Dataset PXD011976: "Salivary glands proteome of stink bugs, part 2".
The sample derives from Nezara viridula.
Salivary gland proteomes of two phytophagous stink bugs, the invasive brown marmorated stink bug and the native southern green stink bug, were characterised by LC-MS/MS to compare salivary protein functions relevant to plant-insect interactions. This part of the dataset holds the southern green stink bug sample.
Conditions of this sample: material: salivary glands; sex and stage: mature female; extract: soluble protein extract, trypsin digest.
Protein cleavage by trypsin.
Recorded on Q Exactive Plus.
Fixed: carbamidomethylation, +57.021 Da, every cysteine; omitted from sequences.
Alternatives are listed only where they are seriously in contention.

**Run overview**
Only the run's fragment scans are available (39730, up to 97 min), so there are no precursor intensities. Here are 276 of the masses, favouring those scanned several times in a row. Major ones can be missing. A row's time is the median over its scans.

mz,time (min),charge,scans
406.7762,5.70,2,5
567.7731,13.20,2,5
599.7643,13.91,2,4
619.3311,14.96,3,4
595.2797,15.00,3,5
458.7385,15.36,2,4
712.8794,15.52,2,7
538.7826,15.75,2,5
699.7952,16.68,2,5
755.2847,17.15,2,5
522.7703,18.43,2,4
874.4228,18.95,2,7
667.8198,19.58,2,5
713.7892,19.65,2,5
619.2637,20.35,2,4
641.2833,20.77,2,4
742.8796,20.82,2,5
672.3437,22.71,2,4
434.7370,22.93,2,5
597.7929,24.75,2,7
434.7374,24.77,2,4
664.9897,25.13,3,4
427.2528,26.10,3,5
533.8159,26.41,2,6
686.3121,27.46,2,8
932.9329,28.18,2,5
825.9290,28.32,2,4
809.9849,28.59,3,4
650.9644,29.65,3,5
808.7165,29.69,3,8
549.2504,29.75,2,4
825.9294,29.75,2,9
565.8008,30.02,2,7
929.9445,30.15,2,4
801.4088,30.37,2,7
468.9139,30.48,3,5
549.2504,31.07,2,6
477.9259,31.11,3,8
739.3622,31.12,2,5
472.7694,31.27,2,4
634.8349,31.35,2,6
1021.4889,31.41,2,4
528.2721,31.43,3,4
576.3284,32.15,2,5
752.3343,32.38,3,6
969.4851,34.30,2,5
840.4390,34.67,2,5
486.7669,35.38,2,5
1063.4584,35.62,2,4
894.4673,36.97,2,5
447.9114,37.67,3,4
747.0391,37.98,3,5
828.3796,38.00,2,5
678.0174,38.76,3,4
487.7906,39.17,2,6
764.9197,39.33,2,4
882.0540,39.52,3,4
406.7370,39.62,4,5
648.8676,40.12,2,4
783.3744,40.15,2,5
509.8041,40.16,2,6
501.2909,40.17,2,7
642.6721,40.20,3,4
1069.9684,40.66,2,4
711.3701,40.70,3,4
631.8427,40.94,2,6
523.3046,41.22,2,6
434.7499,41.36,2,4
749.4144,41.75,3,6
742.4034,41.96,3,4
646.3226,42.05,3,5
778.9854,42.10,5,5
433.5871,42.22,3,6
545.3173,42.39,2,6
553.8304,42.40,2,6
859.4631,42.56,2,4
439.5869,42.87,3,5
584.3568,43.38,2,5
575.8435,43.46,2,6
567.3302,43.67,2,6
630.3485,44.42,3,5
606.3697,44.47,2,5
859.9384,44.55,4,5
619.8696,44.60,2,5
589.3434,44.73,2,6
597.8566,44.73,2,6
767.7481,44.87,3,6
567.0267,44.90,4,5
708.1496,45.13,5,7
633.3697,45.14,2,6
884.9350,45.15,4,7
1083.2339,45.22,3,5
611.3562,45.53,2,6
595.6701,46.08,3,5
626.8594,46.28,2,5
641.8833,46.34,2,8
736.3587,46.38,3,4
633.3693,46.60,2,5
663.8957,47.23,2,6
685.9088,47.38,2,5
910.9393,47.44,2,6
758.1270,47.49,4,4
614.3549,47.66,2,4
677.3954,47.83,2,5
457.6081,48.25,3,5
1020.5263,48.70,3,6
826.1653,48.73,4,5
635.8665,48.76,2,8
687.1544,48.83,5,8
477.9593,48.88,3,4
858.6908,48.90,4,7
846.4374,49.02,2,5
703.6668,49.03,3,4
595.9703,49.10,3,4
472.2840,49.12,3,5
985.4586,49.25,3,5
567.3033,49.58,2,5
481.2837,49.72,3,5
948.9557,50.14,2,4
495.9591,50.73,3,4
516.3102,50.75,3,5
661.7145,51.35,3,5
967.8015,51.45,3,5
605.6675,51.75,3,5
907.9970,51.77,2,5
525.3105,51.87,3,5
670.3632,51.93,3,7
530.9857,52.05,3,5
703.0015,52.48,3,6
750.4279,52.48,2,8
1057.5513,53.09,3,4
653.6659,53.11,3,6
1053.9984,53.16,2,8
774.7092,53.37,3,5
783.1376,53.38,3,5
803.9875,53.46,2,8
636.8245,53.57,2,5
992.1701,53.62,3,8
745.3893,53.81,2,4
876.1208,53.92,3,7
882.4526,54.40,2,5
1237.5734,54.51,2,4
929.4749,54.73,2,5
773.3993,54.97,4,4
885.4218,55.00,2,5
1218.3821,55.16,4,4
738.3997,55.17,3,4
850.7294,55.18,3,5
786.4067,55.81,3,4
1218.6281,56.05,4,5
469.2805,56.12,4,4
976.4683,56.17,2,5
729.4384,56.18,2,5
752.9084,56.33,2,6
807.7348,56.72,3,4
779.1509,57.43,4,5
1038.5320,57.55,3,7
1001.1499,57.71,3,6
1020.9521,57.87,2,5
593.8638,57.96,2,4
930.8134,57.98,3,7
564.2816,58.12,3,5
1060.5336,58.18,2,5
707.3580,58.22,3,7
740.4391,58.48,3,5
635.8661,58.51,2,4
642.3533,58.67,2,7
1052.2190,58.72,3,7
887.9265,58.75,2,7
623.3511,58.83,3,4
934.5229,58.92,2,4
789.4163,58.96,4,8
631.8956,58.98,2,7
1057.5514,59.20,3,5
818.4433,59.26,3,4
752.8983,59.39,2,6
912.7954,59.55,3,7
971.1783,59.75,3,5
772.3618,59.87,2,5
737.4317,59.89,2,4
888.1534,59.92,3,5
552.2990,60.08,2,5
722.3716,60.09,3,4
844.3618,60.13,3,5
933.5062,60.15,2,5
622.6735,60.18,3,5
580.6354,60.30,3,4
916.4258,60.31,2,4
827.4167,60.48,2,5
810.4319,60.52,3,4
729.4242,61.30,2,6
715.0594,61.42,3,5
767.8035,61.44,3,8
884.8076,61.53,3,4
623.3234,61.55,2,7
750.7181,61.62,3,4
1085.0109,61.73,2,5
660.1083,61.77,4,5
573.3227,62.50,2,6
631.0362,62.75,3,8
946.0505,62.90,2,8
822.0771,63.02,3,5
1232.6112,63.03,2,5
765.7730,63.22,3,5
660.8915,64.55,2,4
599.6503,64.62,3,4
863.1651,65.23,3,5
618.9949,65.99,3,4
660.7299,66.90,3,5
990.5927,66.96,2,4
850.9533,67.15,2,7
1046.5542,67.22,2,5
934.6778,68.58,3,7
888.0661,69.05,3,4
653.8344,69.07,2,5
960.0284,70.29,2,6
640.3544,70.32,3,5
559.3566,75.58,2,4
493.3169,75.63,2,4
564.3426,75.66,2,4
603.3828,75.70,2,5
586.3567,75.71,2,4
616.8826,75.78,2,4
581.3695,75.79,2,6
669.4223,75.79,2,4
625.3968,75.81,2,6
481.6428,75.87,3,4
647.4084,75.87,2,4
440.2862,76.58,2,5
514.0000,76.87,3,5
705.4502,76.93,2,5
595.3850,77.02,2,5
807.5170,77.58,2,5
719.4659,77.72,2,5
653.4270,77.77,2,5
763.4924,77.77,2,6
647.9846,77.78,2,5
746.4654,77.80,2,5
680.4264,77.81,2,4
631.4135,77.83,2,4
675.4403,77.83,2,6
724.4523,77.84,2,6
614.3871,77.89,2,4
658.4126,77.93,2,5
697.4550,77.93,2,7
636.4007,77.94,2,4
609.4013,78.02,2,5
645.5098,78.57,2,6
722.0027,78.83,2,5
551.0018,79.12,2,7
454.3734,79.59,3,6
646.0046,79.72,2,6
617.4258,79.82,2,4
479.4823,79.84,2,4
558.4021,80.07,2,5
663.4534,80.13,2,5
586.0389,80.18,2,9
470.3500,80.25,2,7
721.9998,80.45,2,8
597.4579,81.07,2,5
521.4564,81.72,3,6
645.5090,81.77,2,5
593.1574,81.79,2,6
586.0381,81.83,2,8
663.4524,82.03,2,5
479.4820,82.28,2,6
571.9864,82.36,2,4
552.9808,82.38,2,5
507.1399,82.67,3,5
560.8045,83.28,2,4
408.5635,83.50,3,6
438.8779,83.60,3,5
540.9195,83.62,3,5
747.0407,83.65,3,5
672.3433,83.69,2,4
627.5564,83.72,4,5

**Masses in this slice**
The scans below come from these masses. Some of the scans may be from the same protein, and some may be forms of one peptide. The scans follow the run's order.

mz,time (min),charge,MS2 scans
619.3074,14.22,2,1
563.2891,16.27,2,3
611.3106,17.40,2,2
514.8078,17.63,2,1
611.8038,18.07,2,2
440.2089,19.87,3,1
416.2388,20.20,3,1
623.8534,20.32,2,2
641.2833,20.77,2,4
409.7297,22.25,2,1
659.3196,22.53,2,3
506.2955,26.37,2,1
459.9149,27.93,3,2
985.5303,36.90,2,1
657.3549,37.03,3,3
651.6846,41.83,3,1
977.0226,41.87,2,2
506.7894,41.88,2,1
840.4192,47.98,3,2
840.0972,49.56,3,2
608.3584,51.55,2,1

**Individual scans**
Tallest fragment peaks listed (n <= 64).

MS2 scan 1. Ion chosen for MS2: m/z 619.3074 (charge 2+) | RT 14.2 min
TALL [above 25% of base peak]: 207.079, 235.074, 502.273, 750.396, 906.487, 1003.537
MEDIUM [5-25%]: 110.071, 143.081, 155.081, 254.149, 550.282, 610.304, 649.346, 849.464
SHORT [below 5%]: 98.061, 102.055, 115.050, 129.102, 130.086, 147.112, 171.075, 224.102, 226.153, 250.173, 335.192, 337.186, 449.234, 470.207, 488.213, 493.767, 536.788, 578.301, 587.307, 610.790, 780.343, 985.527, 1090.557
Call: M(ox)SPGVTVTNSTK
ID confidence: almost certain
Source protein: Large ribosomal subunit protein uL6 (NEZAVI_LOCUS15330, A0A9P0MZ24)
Peak annotations: 502.273: y10++ | 1003.537: y10 | 750.396: y7 | 235.074: b2 | 207.079: a2 | 906.487: y9 | 155.081: internal-PG | 550.282: y5 | 610.304: precursor-H2O++ | 254.149: internal-PGV | 649.346: y6 | 849.464: y8 | 536.788: y11-H2O++ | 129.102: y1-H2O | 171.075: b2-CH4SO | 130.086: y1-NH3 | 985.527: y10-H2O | 335.192: y3 | 587.307: precursor-CH4SO++ | 147.112: y1 | 449.234: y4 | 470.207: b5-H2O | 610.790: precursor-NH3++ | 488.213: b5

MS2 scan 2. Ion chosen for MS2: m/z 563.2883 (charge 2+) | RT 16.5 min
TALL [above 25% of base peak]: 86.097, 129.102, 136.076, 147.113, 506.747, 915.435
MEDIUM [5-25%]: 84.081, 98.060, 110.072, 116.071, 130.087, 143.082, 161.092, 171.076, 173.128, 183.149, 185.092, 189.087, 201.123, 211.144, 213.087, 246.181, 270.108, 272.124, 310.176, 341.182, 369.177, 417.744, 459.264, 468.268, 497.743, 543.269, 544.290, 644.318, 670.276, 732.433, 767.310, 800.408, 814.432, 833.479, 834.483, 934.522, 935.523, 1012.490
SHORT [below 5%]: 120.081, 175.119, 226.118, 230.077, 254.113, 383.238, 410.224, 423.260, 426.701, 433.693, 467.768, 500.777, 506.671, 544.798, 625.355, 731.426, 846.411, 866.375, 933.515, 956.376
Call: IPDGVTCHVK
ID confidence: almost certain
Source protein: Large ribosomal subunit protein uL6 (NEZAVI_LOCUS15330, A0A9P0MZ24)
Peak annotations: 506.747: y9++ | 86.097: immonium L/I | 147.113: y1 | 915.435: y8 | 129.102: y1-H2O | 800.408: y7 | 84.081: immonium K-NH3 | 644.318: y5 | 110.072: immonium H | 1012.490: y9 | 130.087: y1-NH3 | 213.087: internal-PD | 185.092: internal-PD-CO | 497.743: y9-H2O++ | 183.149: a2 | 272.124: internal-DGV | 173.128: internal-VT-CO | 369.177: internal-PDGV | 270.108: internal-PDG | 543.269: y4 | 246.181: y2 | 201.123: internal-VT | 211.144: b2 | 383.238: y3

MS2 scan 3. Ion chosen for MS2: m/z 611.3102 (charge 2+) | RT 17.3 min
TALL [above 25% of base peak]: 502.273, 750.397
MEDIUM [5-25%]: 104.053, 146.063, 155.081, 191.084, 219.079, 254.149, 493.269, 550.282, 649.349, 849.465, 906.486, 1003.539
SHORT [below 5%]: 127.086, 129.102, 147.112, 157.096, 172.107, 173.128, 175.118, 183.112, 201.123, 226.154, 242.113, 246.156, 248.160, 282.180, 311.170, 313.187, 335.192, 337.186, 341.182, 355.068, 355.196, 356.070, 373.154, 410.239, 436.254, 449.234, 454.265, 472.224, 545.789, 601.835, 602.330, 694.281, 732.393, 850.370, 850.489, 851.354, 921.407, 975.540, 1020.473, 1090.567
Relative to scan 1, the neutral mass is about 15.99 Da lighter. The peaks in common include scan 1's y4, y5, y6, y7, y8, y9, y10 and y10++. Moved by the same mass: scan 1's b2 to 219.079, b5 to 472.224.
Call: MSPGVTVTNSTK
ID confidence: almost certain
Source protein: Large ribosomal subunit protein uL6 (NEZAVI_LOCUS15330, A0A9P0MZ24)
Peak annotations: 502.273: y10++ | 750.397: y7 | 906.486: y9 | 155.081: internal-PG | 1003.539: y10 | 254.149: internal-PGV | 191.084: a2 | 550.282: y5 | 649.349: y6 | 849.465: y8 | 219.079: b2 | 493.269: y10-H2O++ | 104.053: immonium M | 545.789: y11++ | 201.123: internal-VT | 355.196: internal-PGVT | 147.112: y1 | 1090.567: y11 | 173.128: internal-VT-CO | 449.234: y4 | 341.182: internal-SPGV | 129.102: y1-H2O | 454.265: internal-PGVTV | 183.112: internal-VT-H2O | 335.192: y3 | 472.224: b5 | 127.086: internal-PG-CO | 248.160: y2 | 242.113: internal-SPG | 732.393: y7-H2O | 373.154: b4 | 157.096: internal-GV

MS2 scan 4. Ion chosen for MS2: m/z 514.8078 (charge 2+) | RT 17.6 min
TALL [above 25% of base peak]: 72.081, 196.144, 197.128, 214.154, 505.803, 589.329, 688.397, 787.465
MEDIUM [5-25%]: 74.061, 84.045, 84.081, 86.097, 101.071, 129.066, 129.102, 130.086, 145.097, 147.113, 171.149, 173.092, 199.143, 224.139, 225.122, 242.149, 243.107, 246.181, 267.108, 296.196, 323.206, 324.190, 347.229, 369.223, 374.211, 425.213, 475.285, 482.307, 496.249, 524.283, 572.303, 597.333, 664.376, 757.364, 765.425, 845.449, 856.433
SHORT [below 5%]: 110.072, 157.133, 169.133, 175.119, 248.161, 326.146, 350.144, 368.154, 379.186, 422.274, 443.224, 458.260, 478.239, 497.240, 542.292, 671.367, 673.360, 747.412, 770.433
Call: QIVVNQTVK
ID confidence: almost certain
Source protein: Large ribosomal subunit protein uL6 (NEZAVI_LOCUS15330, A0A9P0MZ24)
Peak annotations: 72.081: immonium V | 505.803: precursor-H2O++ | 787.465: y7 | 688.397: y6 | 589.329: y5 | 214.154: a2 | 224.139: b2-H2O | 147.113: y1 | 324.190: b3-NH3 | 242.149: b2 | 171.149: internal-VV-CO | 86.097: immonium L/I | 129.102: y1-H2O | 347.229: y3 | 323.206: b3-H2O | 246.181: y2 | 475.285: y4 | 101.071: a1 | 130.086: y1-NH3 | 84.045: immonium Q-NH3 | 199.143: internal-VV | 765.425: b7-H2O | 243.107: internal-NQ | 572.303: y5-NH3 | 74.061: immonium T | 225.122: b2-NH3 | 664.376: b6-H2O | 84.081: immonium K-NH3 | 422.274: b4-H2O | 443.224: internal-VNQT | 458.260: y4-NH3 | 671.367: y6-NH3 | 770.433: y7-NH3
Likely interfering peptide: TAVCDIPPR, 2+, precursor 514.76. Ions: 173.092: b2 | 175.119: y1 | 369.223: y3 | 482.307: y4 | 597.333: y5 | 757.364: y6 | 856.433: y7

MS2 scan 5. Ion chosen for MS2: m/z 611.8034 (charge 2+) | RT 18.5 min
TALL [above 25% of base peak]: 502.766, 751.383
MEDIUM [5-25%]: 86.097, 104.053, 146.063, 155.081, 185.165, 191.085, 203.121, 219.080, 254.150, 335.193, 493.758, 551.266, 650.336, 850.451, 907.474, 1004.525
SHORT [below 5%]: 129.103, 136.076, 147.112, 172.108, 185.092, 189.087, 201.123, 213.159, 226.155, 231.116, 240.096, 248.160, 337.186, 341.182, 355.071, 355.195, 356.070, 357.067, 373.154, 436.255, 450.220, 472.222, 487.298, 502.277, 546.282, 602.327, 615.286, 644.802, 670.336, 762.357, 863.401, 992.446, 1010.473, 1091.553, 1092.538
Compared with scan 3, the neutral mass is about 0.99 Da heavier. Shared peaks include that scan's b2, b4, b5, y1, y2 and y3. Moved by the same mass: scan 3's y4 to 450.220, y5 to 551.266, y6 to 650.336, y7 to 751.383, y8 to 850.451.
Call: MSPGVTVTN(deam)STK
ID confidence: almost certain
Source protein: Large ribosomal subunit protein uL6 (NEZAVI_LOCUS15330, A0A9P0MZ24)
Peak annotations: 502.766: y10++ | 751.383: y7 | 1004.525: y10 | 155.081: internal-PG | 907.474: y9 | 254.150: internal-PGV | 191.085: a2 | 551.266: y5 | 219.080: b2 | 850.451: y8 | 650.336: y6 | 104.053: immonium M | 335.193: y3 | 493.758: y10-H2O++ | 147.112: y1 | 129.103: y1-H2O | 546.282: y11++ | 1091.553: y11 | 450.220: y4 | 355.195: internal-PGVT | 341.182: internal-SPGV | 248.160: y2 | 472.222: b5 | 201.123: internal-VT | 189.087: internal-ST | 373.154: b4 | 185.092: internal-SP

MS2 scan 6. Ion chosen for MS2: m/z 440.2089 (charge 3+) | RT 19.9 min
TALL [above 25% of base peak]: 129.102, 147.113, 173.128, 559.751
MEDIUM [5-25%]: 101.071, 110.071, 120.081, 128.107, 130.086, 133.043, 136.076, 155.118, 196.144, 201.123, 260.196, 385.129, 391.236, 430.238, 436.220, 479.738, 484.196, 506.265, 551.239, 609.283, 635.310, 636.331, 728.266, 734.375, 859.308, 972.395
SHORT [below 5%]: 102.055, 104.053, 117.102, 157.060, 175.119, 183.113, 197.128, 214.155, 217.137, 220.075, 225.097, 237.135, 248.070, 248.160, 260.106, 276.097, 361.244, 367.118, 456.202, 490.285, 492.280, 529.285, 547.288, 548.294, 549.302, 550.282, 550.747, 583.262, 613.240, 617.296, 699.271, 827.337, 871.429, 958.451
Call: TVCSHVEN(deam)MIK
ID confidence: almost certain
Source protein: Large ribosomal subunit protein uL6 (NEZAVI_LOCUS15330, A0A9P0MZ24)
Peak annotations: 173.128: a2 | 559.751: y9++ | 147.113: y1 | 129.102: y1-H2O | 130.086: y1-NH3 | 436.220: y7++ | 609.283: y10++ | 201.123: b2 | 110.071: immonium H | 260.196: y2 | 635.310: y5 | 391.236: y3 | 479.738: y8++ | 734.375: y6 | 551.239: y9-NH3++ | 506.265: y4 | 385.129: internal-CSH | 484.196: internal-VCSH | 133.043: immonium C(cam) | 871.429: y7 | 550.747: y9-H2O++ | 183.113: b2-H2O | 367.118: internal-CSH-H2O | 104.053: immonium M | 225.097: internal-SH | 260.106: internal-VC | 617.296: y5-H2O | 248.070: internal-CS | 102.055: immonium E | 220.075: internal-CS-CO | 237.135: internal-HV

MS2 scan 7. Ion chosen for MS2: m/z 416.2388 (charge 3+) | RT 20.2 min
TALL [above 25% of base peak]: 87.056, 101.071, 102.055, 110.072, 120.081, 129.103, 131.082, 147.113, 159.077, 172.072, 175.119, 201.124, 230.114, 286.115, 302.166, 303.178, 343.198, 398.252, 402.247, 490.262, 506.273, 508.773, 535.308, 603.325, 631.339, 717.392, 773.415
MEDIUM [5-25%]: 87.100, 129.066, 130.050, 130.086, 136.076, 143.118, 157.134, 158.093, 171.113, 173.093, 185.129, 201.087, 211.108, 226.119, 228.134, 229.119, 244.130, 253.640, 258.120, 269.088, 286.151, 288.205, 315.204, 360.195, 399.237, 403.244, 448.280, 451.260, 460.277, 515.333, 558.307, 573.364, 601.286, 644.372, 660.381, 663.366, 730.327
Call: SAALIQQSTTVK
ID confidence: almost certain
Source protein: Large ribosomal subunit protein uL6 (NEZAVI_LOCUS15330, A0A9P0MZ24)
Peak annotations: 129.103: y1-H2O | 230.114: b3 | 147.113: y1 | 343.198: b4 | 101.071: immonium Q | 773.415: y7-H2O | 131.082: a2 | 535.308: y5 | 159.077: b2 | 130.086: y1-NH3 | 315.204: a4 | 663.366: y6 | 448.280: y4

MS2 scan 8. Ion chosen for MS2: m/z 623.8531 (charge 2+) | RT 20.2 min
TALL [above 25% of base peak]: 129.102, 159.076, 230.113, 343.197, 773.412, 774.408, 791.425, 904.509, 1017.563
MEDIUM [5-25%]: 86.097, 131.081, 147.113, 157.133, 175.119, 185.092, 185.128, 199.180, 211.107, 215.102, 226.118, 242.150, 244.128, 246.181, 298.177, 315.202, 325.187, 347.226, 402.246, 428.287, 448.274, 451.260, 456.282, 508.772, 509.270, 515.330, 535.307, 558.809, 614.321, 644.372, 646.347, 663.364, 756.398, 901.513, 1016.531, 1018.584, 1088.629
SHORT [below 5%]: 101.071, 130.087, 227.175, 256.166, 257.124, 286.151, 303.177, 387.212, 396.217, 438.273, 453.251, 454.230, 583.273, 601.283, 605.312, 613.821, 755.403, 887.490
Same neutral mass as scan 7, at another charge and at about the same time. The peaks in common include scan 7's b2, b3, b4, y1, y4, y5 and y6.
Call: SAALIQQSTTVK
ID confidence: almost certain
Source protein: Large ribosomal subunit protein uL6 (NEZAVI_LOCUS15330, A0A9P0MZ24)
Peak annotations: 230.113: b3 | 904.509: y8 | 791.425: y7 | 343.197: b4 | 159.076: b2 | 773.412: y7-H2O | 129.102: y1-H2O | 663.364: y6 | 86.097: immonium L/I | 315.202: a4 | 131.081: a2 | 535.307: y5 | 1088.629: y10 | 147.113: y1 | 157.133: internal-AL-CO | 199.180: internal-LI-CO | 185.128: internal-AL | 456.282: b5 | 448.274: y4 | 347.226: y3 | 325.187: b4-H2O | 242.150: internal-IQ | 428.287: a5 | 246.181: y2 | 396.217: y7++ | 227.175: internal-LI | 257.124: internal-QQ | 130.087: y1-NH3 | 387.212: y7-H2O++ | 256.166: internal-AAL | 887.490: y8-NH3 | 101.071: immonium Q | 438.273: b5-H2O

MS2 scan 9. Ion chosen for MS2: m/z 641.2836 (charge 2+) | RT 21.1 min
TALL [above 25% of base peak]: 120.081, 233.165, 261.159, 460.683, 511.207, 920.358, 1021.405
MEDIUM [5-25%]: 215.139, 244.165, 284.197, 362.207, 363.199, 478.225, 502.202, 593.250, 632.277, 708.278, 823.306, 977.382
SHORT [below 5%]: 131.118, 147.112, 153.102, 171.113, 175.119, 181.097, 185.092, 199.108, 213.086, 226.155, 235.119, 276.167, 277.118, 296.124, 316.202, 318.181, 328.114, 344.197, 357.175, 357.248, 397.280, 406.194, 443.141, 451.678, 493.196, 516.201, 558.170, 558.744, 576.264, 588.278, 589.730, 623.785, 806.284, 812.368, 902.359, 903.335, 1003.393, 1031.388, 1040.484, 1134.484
Call: unknown

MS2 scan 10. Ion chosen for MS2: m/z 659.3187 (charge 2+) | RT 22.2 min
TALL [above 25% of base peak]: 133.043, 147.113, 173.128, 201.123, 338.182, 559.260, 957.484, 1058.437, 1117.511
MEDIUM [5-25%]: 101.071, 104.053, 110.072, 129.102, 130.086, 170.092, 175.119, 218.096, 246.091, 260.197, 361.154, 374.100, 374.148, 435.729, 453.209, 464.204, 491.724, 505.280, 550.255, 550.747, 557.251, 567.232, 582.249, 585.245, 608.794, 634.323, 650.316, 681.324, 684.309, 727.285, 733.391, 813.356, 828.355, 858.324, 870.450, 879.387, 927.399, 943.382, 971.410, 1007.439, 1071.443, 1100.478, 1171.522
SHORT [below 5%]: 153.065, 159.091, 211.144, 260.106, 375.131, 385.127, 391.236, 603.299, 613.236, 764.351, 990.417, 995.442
Relative to scan 6, the neutral mass is about 0.98 Da lighter. Shared peaks include that scan's b2, y1, y2 and y3. Shifted by that mass, divided by the ion's charge: scan 6's y4 to 505.280, y5 to 634.323, y6 to 733.391, y7 to 870.450, y7++ to 435.729.
Call: TVCSHVENMIK
ID confidence: almost certain
Source protein: Large ribosomal subunit protein uL6 (NEZAVI_LOCUS15330, A0A9P0MZ24)
Peak annotations: 173.128: a2 | 559.260: y9++ | 1117.511: y9 | 147.113: y1 | 1058.437: b9 | 957.484: y8 | 201.123: b2 | 133.043: immonium C(cam) | 927.399: b8 | 129.102: y1-H2O | 733.391: y6 | 130.086: y1-NH3 | 870.450: y7 | 218.096: internal-NM-CO | 104.053: immonium M | 634.323: y5 | 260.197: y2 | 435.729: y7++ | 608.794: y10++ | 505.280: y4 | 361.154: b3 | 246.091: internal-NM | 684.309: b6 | 650.316: precursor-H2O++ | 585.245: b5 | 464.204: b8++ | 550.747: y9-NH3++ | 1171.522: b10 | 813.356: b7 | 550.255: y9-H2O++ | 453.209: internal-SHVE | 567.232: b5-H2O | 557.251: a5 | 110.072: immonium H | 1100.478: y9-NH3 | 385.127: internal-CSH | 260.106: internal-VC | 391.236: y3 | 375.131: internal-ENM

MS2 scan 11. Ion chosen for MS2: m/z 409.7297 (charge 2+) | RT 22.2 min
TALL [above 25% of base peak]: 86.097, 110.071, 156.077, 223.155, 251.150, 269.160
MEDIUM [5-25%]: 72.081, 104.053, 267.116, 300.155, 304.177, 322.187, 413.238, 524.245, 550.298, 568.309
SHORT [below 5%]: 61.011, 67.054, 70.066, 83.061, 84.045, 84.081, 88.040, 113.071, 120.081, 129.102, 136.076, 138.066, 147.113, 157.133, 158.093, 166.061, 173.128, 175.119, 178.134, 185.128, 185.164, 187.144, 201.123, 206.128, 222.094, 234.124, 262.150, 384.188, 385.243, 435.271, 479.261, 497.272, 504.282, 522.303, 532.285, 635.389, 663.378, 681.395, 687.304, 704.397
Call: HLALDIH
ID confidence: almost certain
Source protein: Large ribosomal subunit protein uL6 (NEZAVI_LOCUS15330, A0A9P0MZ24)
Peak annotations: 110.071: immonium H | 156.077: y1 | 251.150: b2 | 223.155: a2 | 86.097: immonium L/I | 269.160: y2 | 550.298: b5 | 300.155: internal-ALD | 568.309: y5 | 413.238: internal-LALD | 322.187: b3 | 304.177: b3-H2O | 138.066: y1-H2O | 185.128: internal-LA | 681.395: y6 | 384.188: y3 | 663.378: b6 | 435.271: b4 | 635.389: a6 | 497.272: y4 | 532.285: b5-H2O | 157.133: internal-LA-CO | 479.261: y4-H2O | 522.303: a5 | 88.040: immonium D

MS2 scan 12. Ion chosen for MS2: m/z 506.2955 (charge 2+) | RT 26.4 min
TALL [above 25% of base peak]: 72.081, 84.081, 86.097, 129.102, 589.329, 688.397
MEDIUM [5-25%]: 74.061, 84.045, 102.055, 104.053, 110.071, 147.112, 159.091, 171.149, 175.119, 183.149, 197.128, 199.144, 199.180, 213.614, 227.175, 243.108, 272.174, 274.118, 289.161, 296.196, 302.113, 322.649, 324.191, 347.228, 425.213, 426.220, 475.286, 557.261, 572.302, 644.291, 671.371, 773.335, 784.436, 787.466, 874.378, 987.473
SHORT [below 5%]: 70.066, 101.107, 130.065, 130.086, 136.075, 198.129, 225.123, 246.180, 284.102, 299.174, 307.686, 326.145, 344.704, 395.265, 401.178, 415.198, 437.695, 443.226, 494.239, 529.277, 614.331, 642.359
Compared with scan 4, this peptide measures about 17.02 Da lighter. The peaks in common include that scan's y1, y2, y3, y4, y5, y6 and y7. Shifted by that mass: that scan's b2 to 225.123.
Call: (pyro)-QIVVNQTVK
ID confidence: almost certain
Source protein: Large ribosomal subunit protein uL6 (NEZAVI_LOCUS15330, A0A9P0MZ24)
Peak annotations: 72.081: immonium V | 589.329: y5 | 84.081: immonium K-NH3 | 688.397: y6 | 129.102: y1-H2O | 86.097: immonium L/I | 324.191: b3 | 197.128: a2 | 171.149: internal-VV-CO | 147.112: y1 | 74.061: immonium T | 347.228: y3 | 475.286: y4 | 572.302: y5-NH3 | 296.196: a3 | 787.466: y7 | 199.144: internal-VV | 243.108: internal-NQ | 84.045: a1 | 671.371: y6-NH3 | 130.086: y1-NH3 | 246.180: y2 | 101.107: immonium K | 225.123: b2 | 344.704: y6++ | 443.226: internal-VNQT
Likely interfering peptide: KVDWLTESMHNR, 3+, precursor 505.92. Ions: 175.119: y1 | 289.161: y2 | 426.220: y3 | 529.277: b4 | 557.261: y4 | 642.359: b5 | 644.291: y5 | 773.335: y6 | 874.378: y7

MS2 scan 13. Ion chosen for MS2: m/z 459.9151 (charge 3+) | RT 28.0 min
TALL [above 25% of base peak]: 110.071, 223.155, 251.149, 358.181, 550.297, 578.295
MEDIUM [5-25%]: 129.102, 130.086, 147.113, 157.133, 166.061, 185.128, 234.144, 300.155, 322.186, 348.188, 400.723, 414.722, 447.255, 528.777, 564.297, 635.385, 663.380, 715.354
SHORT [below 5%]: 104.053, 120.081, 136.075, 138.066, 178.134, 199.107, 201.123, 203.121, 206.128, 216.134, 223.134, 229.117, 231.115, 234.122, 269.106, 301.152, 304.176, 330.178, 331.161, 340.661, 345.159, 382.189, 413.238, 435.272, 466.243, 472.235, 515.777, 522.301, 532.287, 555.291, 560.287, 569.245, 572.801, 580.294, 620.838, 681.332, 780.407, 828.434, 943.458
Relative to scan 11, the neutral mass is about 559.28 Da heavier. Shared peaks include that scan's b2, b3, b4, b5 and b6. Shifted by that mass: that scan's y1 to 715.354 (y6 here), y2 to 828.434 (y7 here), y3 to 943.458 (y8 here).
Call: HLALDIHMVNSK
ID confidence: almost certain
Source protein: Large ribosomal subunit protein uL6 (NEZAVI_LOCUS15330, A0A9P0MZ24)
Peak annotations: 110.071: immonium H | 251.149: b2 | 550.297: b5 | 358.181: y6++ | 578.295: y5 | 223.155: a2 | 414.722: y7++ | 400.723: b7++ | 129.102: y1-H2O | 663.380: b6 | 715.354: y6 | 447.255: y4 | 147.113: y1 | 564.297: y10++ | 130.086: y1-NH3 | 234.144: y2 | 157.133: internal-LA-CO | 348.188: y3 | 185.128: internal-LA | 300.155: internal-ALD | 322.186: b3 | 635.385: a6 | 528.777: y9++ | 466.243: b8++ | 943.458: y8 | 382.189: internal-IHM | 413.238: internal-LALD | 472.235: y8++ | 620.838: y11++ | 304.176: b3-H2O | 435.272: b4 | 532.287: b5-H2O | 216.134: y2-H2O | 345.159: internal-MVN | 828.434: y7 | 515.777: b9++ | 269.106: internal-HM | 203.121: internal-MV-CO | 104.053: immonium M | 201.123: internal-LD-CO | 572.801: b10++ | 522.301: a5 | 229.117: internal-LD | 231.115: internal-MV | 555.291: y10-H2O++ | 331.161: y3-NH3 | 330.178: y3-H2O | 560.287: y5-H2O | 301.152: internal-VNS

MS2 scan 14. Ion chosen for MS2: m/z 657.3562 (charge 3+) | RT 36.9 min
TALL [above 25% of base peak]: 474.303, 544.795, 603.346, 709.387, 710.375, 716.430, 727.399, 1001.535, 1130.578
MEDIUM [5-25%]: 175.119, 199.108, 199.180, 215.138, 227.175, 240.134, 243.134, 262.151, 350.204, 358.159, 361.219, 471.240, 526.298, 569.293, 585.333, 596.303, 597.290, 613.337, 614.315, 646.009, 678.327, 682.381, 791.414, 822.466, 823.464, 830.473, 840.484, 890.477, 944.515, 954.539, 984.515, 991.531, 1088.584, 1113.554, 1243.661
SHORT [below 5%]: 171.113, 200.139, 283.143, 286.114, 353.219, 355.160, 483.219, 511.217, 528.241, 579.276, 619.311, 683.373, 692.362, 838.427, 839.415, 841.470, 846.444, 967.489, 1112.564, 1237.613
Call: QKDELIIEGNNIELVSR
ID confidence: almost certain
Source protein: Large ribosomal subunit protein uL6 (NEZAVI_LOCUS15330, A0A9P0MZ24)
Peak annotations: 603.346: y5 | 1001.535: y9 | 474.303: y4 | 716.430: y6 | 710.375: b6-NH3 | 727.399: b6 | 1130.578: y10 | 709.387: b6-H2O | 262.151: y2 | 361.219: y3 | 199.180: internal-LI-CO | 830.473: y7 | 1113.554: y10-NH3 | 597.290: b5-NH3 | 984.515: y9-NH3 | 243.134: internal-EL | 614.315: b5 | 944.515: y8 | 596.303: b5-H2O | 215.138: internal-EL-CO | 240.134: b2-NH3 | 175.119: y1 | 840.484: b7 | 585.333: y5-H2O | 227.175: internal-LI | 358.159: internal-DEL | 1243.661: y11 | 350.204: y6-NH3++ | 822.466: b7-H2O | 1112.564: y10-H2O | 483.219: b4-H2O | 619.311: b11-NH3++ | 1237.613: b11-NH3 | 846.444: b15-NH3++ | 355.160: b3-NH3 | 286.114: internal-GNN

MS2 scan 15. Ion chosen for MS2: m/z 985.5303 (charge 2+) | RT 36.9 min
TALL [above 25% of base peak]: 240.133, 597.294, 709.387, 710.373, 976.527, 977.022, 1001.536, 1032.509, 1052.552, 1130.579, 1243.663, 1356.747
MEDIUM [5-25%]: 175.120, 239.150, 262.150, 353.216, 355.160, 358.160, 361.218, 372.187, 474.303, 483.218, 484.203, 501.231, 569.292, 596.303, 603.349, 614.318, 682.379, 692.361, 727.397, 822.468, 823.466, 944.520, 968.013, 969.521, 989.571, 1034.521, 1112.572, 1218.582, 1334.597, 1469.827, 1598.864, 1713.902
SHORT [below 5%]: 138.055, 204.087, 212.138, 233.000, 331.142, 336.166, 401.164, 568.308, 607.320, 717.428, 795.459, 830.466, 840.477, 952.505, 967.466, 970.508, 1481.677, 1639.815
The same neutral mass as scan 14, in a different charge state and at about the same time. Shared peaks include that scan's y3, y4, y5, y7, y8, y9, y10 and y11.
Call: QKDELIIEGNNIELVSR
ID confidence: almost certain
Source protein: Large ribosomal subunit protein uL6 (NEZAVI_LOCUS15330, A0A9P0MZ24)
Peak annotations: 977.022: precursor-NH3++ | 1243.663: y11 | 1130.579: y10 | 1001.536: y9 | 1356.747: y12 | 976.527: precursor-H2O++ | 709.387: b6-H2O | 710.373: b6-NH3 | 240.133: b2-NH3 | 597.294: b5-NH3 | 1713.902: y15 | 262.150: y2 | 239.150: b2-H2O | 596.303: b5-H2O | 1469.827: y13 | 474.303: y4 | 484.203: b4-NH3 | 727.397: b6 | 969.521: b8 | 614.318: b5 | 603.349: y5 | 358.160: internal-DEL | 822.468: b7-H2O | 361.218: y3 | 355.160: b3-NH3 | 944.520: y8 | 372.187: b3 | 1598.864: y14 | 1112.572: y10-H2O | 483.218: b4-H2O | 175.120: y1 | 501.231: b4 | 830.466: y7 | 840.477: b7 | 952.505: b8-NH3

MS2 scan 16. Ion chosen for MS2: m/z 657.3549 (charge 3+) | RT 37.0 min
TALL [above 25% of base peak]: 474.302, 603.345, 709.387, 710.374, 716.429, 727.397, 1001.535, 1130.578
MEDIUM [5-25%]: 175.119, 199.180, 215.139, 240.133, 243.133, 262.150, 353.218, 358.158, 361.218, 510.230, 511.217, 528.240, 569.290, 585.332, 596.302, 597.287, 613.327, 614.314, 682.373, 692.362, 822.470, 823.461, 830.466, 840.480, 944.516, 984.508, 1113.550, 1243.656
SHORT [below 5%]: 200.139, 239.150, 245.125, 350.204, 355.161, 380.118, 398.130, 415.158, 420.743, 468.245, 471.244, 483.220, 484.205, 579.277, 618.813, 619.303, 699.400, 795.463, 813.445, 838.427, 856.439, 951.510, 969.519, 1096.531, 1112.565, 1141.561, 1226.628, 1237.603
The same neutral mass as scan 15, in a different charge state and at about the same time. Recurring here: scan 15's y3, y4, y5, y7, y8, y9, y10 and y11.
Call: QKDELIIEGNNIELVSR
ID confidence: almost certain
Source protein: Large ribosomal subunit protein uL6 (NEZAVI_LOCUS15330, A0A9P0MZ24)
Peak annotations: 603.345: y5 | 1001.535: y9 | 474.302: y4 | 716.429: y6 | 727.397: b6 | 709.387: b6-H2O | 710.374: b6-NH3 | 1130.578: y10 | 262.150: y2 | 597.287: b5-NH3 | 361.218: y3 | 984.508: y9-NH3 | 1113.550: y10-NH3 | 830.466: y7 | 614.314: b5 | 243.133: internal-EL | 823.461: b7-NH3 | 944.516: y8 | 596.302: b5-H2O | 822.470: b7-H2O | 358.158: internal-DEL | 585.332: y5-H2O | 1243.656: y11 | 840.480: b7 | 240.133: b2-NH3 | 175.119: y1 | 215.139: internal-EL-CO | 613.327: y11-H2O++ | 1112.565: y10-H2O | 1237.603: b11-NH3 | 951.510: b8-H2O | 484.205: b4-NH3 | 350.204: y6-NH3++ | 239.150: b2-H2O | 471.244: internal-DELI | 1226.628: y11-NH3 | 619.303: b11-NH3++ | 813.445: y7-NH3 | 355.161: b3-NH3 | 483.220: b4-H2O | 699.400: y6-NH3 | 969.519: b8 | 415.158: internal-EGNN | 618.813: b11-H2O++ | 245.125: y2-NH3 | 420.743: b7++

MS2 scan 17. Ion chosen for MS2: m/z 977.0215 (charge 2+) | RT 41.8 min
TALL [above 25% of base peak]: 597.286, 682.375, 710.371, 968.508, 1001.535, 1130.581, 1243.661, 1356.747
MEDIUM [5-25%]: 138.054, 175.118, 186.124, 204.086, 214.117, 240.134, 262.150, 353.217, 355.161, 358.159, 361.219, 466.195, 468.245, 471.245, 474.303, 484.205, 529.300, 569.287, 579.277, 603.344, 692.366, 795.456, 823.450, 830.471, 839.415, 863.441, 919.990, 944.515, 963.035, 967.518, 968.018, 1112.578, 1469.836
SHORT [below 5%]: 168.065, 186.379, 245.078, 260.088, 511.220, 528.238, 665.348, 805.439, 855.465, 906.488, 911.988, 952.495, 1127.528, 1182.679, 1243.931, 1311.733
Compared with scan 16, this peptide measures about 17.01 Da lighter. Shared peaks include scan 16's y3, y4, y5, y7, y8, y9, y10 and y11. Moved by the same mass: scan 16's b5 to 597.286, b6 to 710.371, b7 to 823.450, b8 to 952.495.
Call: (pyro)-QKDELIIEGNNIELVSR
ID confidence: almost certain
Source protein: Large ribosomal subunit protein uL6 (NEZAVI_LOCUS15330, A0A9P0MZ24)
Peak annotations: 1243.661: y11 | 1130.581: y10 | 1001.535: y9 | 710.371: b6 | 1356.747: y12 | 597.286: b5 | 682.375: a6 | 968.508: precursor-NH3++ | 823.450: b7 | 484.205: b4 | 262.150: y2 | 569.287: a5 | 968.018: precursor-H2O++ | 355.161: b3 | 579.277: b5-H2O | 603.344: y5 | 471.245: internal-DELI | 358.159: internal-DEL | 240.134: b2 | 1469.836: y13 | 830.471: y7 | 361.219: y3 | 795.456: a7 | 692.366: b6-H2O | 466.195: b4-H2O | 474.303: y4 | 944.515: y8 | 175.118: y1 | 245.078: internal-DE | 952.495: b8 | 805.439: b7-H2O

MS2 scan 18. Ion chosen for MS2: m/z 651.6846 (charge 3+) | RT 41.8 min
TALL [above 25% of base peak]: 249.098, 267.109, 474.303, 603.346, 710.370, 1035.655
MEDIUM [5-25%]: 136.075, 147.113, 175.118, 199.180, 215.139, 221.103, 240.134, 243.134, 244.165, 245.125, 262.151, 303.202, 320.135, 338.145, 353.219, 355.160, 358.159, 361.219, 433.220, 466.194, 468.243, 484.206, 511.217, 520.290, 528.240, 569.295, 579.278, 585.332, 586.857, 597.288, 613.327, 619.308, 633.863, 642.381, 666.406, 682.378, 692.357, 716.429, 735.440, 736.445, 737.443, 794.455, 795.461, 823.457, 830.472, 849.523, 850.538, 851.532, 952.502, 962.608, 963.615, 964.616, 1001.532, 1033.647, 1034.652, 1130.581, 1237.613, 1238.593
Same neutral mass as scan 17, at another charge and at about the same time. Recurring here: scan 17's y1, y2, y3, y4, y5, y7, y9 and y10.
Call: (pyro)-QKDELIIEGNNIELVSR
ID confidence: highly likely
Source protein: Large ribosomal subunit protein uL6 (NEZAVI_LOCUS15330, A0A9P0MZ24)
Peak annotations: 603.346: y5 | 710.370: b6 | 474.303: y4 | 597.288: b5 | 716.429: y6 | 262.151: y2 | 361.219: y3 | 243.134: internal-EL | 823.457: b7 | 1001.532: y9 | 682.378: a6 | 1237.613: b11 | 215.139: internal-EL-CO | 795.461: a7 | 355.160: b3 | 585.332: y5-H2O | 175.118: y1 | 1130.581: y10 | 358.159: internal-DEL | 830.472: y7 | 484.206: b4 | 569.295: a5 | 613.327: y11-H2O++ | 579.278: b5-H2O | 245.125: y2-NH3 | 466.194: b4-H2O | 240.134: b2 | 692.357: b6-H2O | 952.502: b8 | 619.308: b11++ | 468.243: b8-NH3++

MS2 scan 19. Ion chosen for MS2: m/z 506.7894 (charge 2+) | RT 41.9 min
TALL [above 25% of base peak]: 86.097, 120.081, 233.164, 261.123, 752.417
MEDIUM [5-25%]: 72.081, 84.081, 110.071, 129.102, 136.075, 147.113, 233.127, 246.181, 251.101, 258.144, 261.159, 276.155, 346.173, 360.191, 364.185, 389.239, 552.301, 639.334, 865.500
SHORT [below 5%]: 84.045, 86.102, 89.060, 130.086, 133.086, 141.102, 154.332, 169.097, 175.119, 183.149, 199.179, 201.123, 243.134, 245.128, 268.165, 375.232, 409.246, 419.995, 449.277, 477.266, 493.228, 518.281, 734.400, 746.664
Call: FILSYLEK
ID confidence: almost certain
Source protein: glutathione transferase (NEZAVI_LOCUS242, A0A9P0DXL8)
Peak annotations: 233.164: a2 | 86.097: immonium L/I | 120.081: immonium F | 752.417: y6 | 639.334: y5 | 261.159: b2 | 136.075: immonium Y | 147.113: y1 | 389.239: y3 | 129.102: y1-H2O | 276.155: y2 | 346.173: internal-LSY-H2O | 364.185: internal-LSY | 552.301: y4 | 251.101: internal-SY | 865.500: y7 | 84.081: immonium K-NH3 | 258.144: y2-H2O | 201.123: internal-LS | 130.086: y1-NH3 | 243.134: internal-LE | 734.400: y6-H2O | 493.228: internal-SYLE | 84.045: immonium E-H2O

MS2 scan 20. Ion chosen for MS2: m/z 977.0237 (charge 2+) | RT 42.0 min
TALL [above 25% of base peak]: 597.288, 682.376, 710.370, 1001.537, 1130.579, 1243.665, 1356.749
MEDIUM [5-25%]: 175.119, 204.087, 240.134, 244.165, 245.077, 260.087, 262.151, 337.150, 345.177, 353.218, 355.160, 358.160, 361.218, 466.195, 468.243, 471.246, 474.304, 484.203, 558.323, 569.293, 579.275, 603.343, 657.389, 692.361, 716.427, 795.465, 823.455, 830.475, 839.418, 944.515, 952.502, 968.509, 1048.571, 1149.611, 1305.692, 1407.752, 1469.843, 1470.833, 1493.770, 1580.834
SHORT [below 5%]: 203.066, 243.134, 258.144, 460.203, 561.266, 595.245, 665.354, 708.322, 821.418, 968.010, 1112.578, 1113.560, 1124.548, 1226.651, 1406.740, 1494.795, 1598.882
Same neutral mass as scan 18, at another charge and at about the same time. Recurring here: that scan's y2, y3, y4, y5, y6, y7, y9 and y10.
Call: (pyro)-QKDELIIEGNNIELVSR
ID confidence: highly likely
Source protein: Large ribosomal subunit protein uL6 (NEZAVI_LOCUS15330, A0A9P0MZ24)
Peak annotations: 1243.665: y11 | 1130.579: y10 | 1001.537: y9 | 597.288: b5 | 710.370: b6 | 1356.749: y12 | 682.376: a6 | 355.160: b3 | 569.293: a5 | 484.203: b4 | 262.151: y2 | 823.455: b7 | 240.134: b2 | 579.275: b5-H2O | 358.160: internal-DEL | 968.509: precursor-NH3++ | 830.475: y7 | 468.243: b8-NH3++ | 361.218: y3 | 603.343: y5 | 474.304: y4 | 795.465: a7 | 692.361: b6-H2O | 466.195: b4-H2O | 952.502: b8 | 471.246: internal-DELI | 337.150: b3-H2O | 1469.843: y13 | 175.119: y1 | 716.427: y6 | 245.077: internal-DE | 944.515: y8 | 968.010: precursor-H2O++ | 1113.560: y10-NH3 | 1598.882: y14 | 243.134: internal-EL | 1112.578: y10-H2O

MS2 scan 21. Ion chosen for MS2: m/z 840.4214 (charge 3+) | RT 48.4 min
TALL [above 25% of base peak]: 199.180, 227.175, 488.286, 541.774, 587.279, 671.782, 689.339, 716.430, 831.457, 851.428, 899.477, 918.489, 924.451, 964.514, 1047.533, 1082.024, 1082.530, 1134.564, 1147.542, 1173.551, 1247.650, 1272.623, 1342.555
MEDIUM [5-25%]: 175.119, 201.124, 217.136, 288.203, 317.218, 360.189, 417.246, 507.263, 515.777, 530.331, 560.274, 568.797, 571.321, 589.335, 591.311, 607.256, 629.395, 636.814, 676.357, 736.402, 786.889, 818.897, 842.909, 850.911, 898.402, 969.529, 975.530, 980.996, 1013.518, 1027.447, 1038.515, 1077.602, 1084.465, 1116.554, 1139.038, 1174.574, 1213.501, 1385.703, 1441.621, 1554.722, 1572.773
Call: AVYAHFPINCVISESN(deam)SVIEIR
ID confidence: almost certain
Source protein: Large ribosomal subunit protein uL6 (NEZAVI_LOCUS15330, A0A9P0MZ24)
Peak annotations: 1134.564: y10 | 918.489: y8 | 716.430: y6 | 1247.650: y11 | 831.457: y7 | 689.339: b6 | 587.279: b10++ | 1173.551: b10 | 1272.623: b11 | 1047.533: y9 | 899.477: b8 | 288.203: y2 | 1013.518: b9 | 417.246: y3 | 530.331: y4 | 629.395: y5 | 175.119: y1 | 980.996: y17-NH3++ | 1385.703: b12 | 201.124: internal-IS | 507.263: b9++ | 636.814: b11++

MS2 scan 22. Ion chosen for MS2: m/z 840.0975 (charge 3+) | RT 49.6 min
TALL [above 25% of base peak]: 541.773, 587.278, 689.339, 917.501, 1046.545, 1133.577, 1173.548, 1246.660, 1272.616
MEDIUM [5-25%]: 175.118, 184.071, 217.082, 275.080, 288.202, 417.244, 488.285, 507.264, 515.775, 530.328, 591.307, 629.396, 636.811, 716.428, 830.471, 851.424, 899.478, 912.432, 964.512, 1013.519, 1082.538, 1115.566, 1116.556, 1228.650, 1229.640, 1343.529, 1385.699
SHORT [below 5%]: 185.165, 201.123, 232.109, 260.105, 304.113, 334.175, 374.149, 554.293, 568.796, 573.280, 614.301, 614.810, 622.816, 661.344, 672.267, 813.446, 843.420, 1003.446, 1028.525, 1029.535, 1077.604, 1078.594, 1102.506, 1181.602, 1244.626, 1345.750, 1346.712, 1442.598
Against scan 21, the neutral mass is about 0.97 Da lighter. The peaks in common include scan 21's b11++, b12, y1, y2, y3, y4, y5 and y6. Shifted by that mass: that scan's y7 to 830.471, y8 to 917.501, y9 to 1046.545, y10 to 1133.577, y11 to 1246.660.
Call: AVYAHFPINCVISESNSVIEIR
ID confidence: almost certain
Source protein: Large ribosomal subunit protein uL6 (NEZAVI_LOCUS15330, A0A9P0MZ24)
Peak annotations: 1133.577: y10 | 1246.660: y11 | 917.501: y8 | 689.339: b6 | 587.278: b10++ | 1046.545: y9 | 1272.616: b11 | 1173.548: b10 | 530.328: y4 | 288.202: y2 | 830.471: y7 | 899.478: b8 | 716.428: y6 | 1013.519: b9 | 417.244: y3 | 1116.556: y10-NH3 | 629.396: y5 | 175.118: y1 | 1385.699: b12 | 1115.566: y10-H2O | 507.264: b9++ | 1229.640: y11-NH3 | 275.080: internal-NC | 1228.650: y11-H2O | 217.082: internal-SE | 636.811: b11++ | 661.344: a6 | 260.105: internal-CV | 201.123: internal-IS | 232.109: internal-CV-CO | 813.446: y7-NH3 | 374.149: internal-NCV | 1028.525: y9-H2O | 1244.626: a11 | 304.113: internal-SES | 334.175: b3

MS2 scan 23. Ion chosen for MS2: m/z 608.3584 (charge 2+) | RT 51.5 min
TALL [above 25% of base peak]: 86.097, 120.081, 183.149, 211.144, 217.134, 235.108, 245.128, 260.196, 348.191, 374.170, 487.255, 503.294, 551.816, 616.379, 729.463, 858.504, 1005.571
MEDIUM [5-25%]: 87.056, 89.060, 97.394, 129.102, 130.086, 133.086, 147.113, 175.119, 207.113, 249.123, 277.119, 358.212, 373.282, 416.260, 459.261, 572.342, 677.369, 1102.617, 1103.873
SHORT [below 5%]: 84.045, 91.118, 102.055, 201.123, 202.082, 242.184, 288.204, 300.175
Call: LPFEILSQLR
ID confidence: almost certain
Source protein: glutathione transferase (NEZAVI_LOCUS242, A0A9P0DXL8)
Peak annotations: 1005.571: y8 | 858.504: y7 | 86.097: immonium L/I | 616.379: y5 | 551.816: y9++ | 729.463: y6 | 503.294: y4 | 120.081: immonium F | 217.134: internal-PF-CO | 487.255: b4 | 211.144: b2 | 245.128: internal-PF | 183.149: a2 | 374.170: internal-PFE | 1102.617: y9 | 277.119: internal-FE | 175.119: y1 | 358.212: b3 | 249.123: internal-FE-CO | 459.261: a4 | 416.260: y3 | 288.204: y2 | 201.123: internal-LS | 84.045: immonium E-H2O | 102.055: immonium E

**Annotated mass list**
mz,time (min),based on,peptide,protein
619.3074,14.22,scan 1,M(ox)SPGVTVTNSTK,Large ribosomal subunit protein uL6 (A0A9P0MZ24)
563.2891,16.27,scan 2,IPDGVTCHVK,Large ribosomal subunit protein uL6 (A0A9P0MZ24)
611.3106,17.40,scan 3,MSPGVTVTNSTK,Large ribosomal subunit protein uL6 (A0A9P0MZ24)
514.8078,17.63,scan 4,QIVVNQTVK,Large ribosomal subunit protein uL6 (A0A9P0MZ24)
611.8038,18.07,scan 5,MSPGVTVTN(deam)STK,Large ribosomal subunit protein uL6 (A0A9P0MZ24)
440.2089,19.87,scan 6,TVCSHVEN(deam)MIK,Large ribosomal subunit protein uL6 (A0A9P0MZ24)
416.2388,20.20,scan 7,SAALIQQSTTVK,Large ribosomal subunit protein uL6 (A0A9P0MZ24)
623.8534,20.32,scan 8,SAALIQQSTTVK,Large ribosomal subunit protein uL6 (A0A9P0MZ24)
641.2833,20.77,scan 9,unlabelled,-
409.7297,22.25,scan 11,HLALDIH,Large ribosomal subunit protein uL6 (A0A9P0MZ24)
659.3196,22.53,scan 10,TVCSHVENMIK,Large ribosomal subunit protein uL6 (A0A9P0MZ24)
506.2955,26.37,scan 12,(pyro)-QIVVNQTVK,Large ribosomal subunit protein uL6 (A0A9P0MZ24)
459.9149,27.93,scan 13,HLALDIHMVNSK,Large ribosomal subunit protein uL6 (A0A9P0MZ24)
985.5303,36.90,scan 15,QKDELIIEGNNIELVSR,Large ribosomal subunit protein uL6 (A0A9P0MZ24)
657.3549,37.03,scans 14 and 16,QKDELIIEGNNIELVSR,Large ribosomal subunit protein uL6 (A0A9P0MZ24)
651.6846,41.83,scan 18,(pyro)-QKDELIIEGNNIELVSR,Large ribosomal subunit protein uL6 (A0A9P0MZ24)
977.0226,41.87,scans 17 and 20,(pyro)-QKDELIIEGNNIELVSR,Large ribosomal subunit protein uL6 (A0A9P0MZ24)
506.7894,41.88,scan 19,FILSYLEK,glutathione transferase (A0A9P0DXL8)
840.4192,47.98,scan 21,AVYAHFPINCVISESN(deam)SVIEIR,Large ribosomal subunit protein uL6 (A0A9P0MZ24)
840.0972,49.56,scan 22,AVYAHFPINCVISESNSVIEIR,Large ribosomal subunit protein uL6 (A0A9P0MZ24)
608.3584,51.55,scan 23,LPFEILSQLR,glutathione transferase (A0A9P0DXL8)

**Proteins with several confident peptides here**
- Scans 1, 2, 3, 4, 5, 6, 7, 8, 10, 11, 12, 13, 14, 15, 16, 17, 18, 20, 21 and 22: 9 peptides of Large ribosomal subunit protein uL6 (NEZAVI_LOCUS15330, A0A9P0MZ24). These scans cover residues 209-227, 246-257, 276-286, 298-319 and 332-372 of its 395 residues.
- Scans 19 and 23: 2 peptides of glutathione transferase (NEZAVI_LOCUS242, A0A9P0DXL8). These scans cover residues 20-27 and 34-43 of its 204 residues.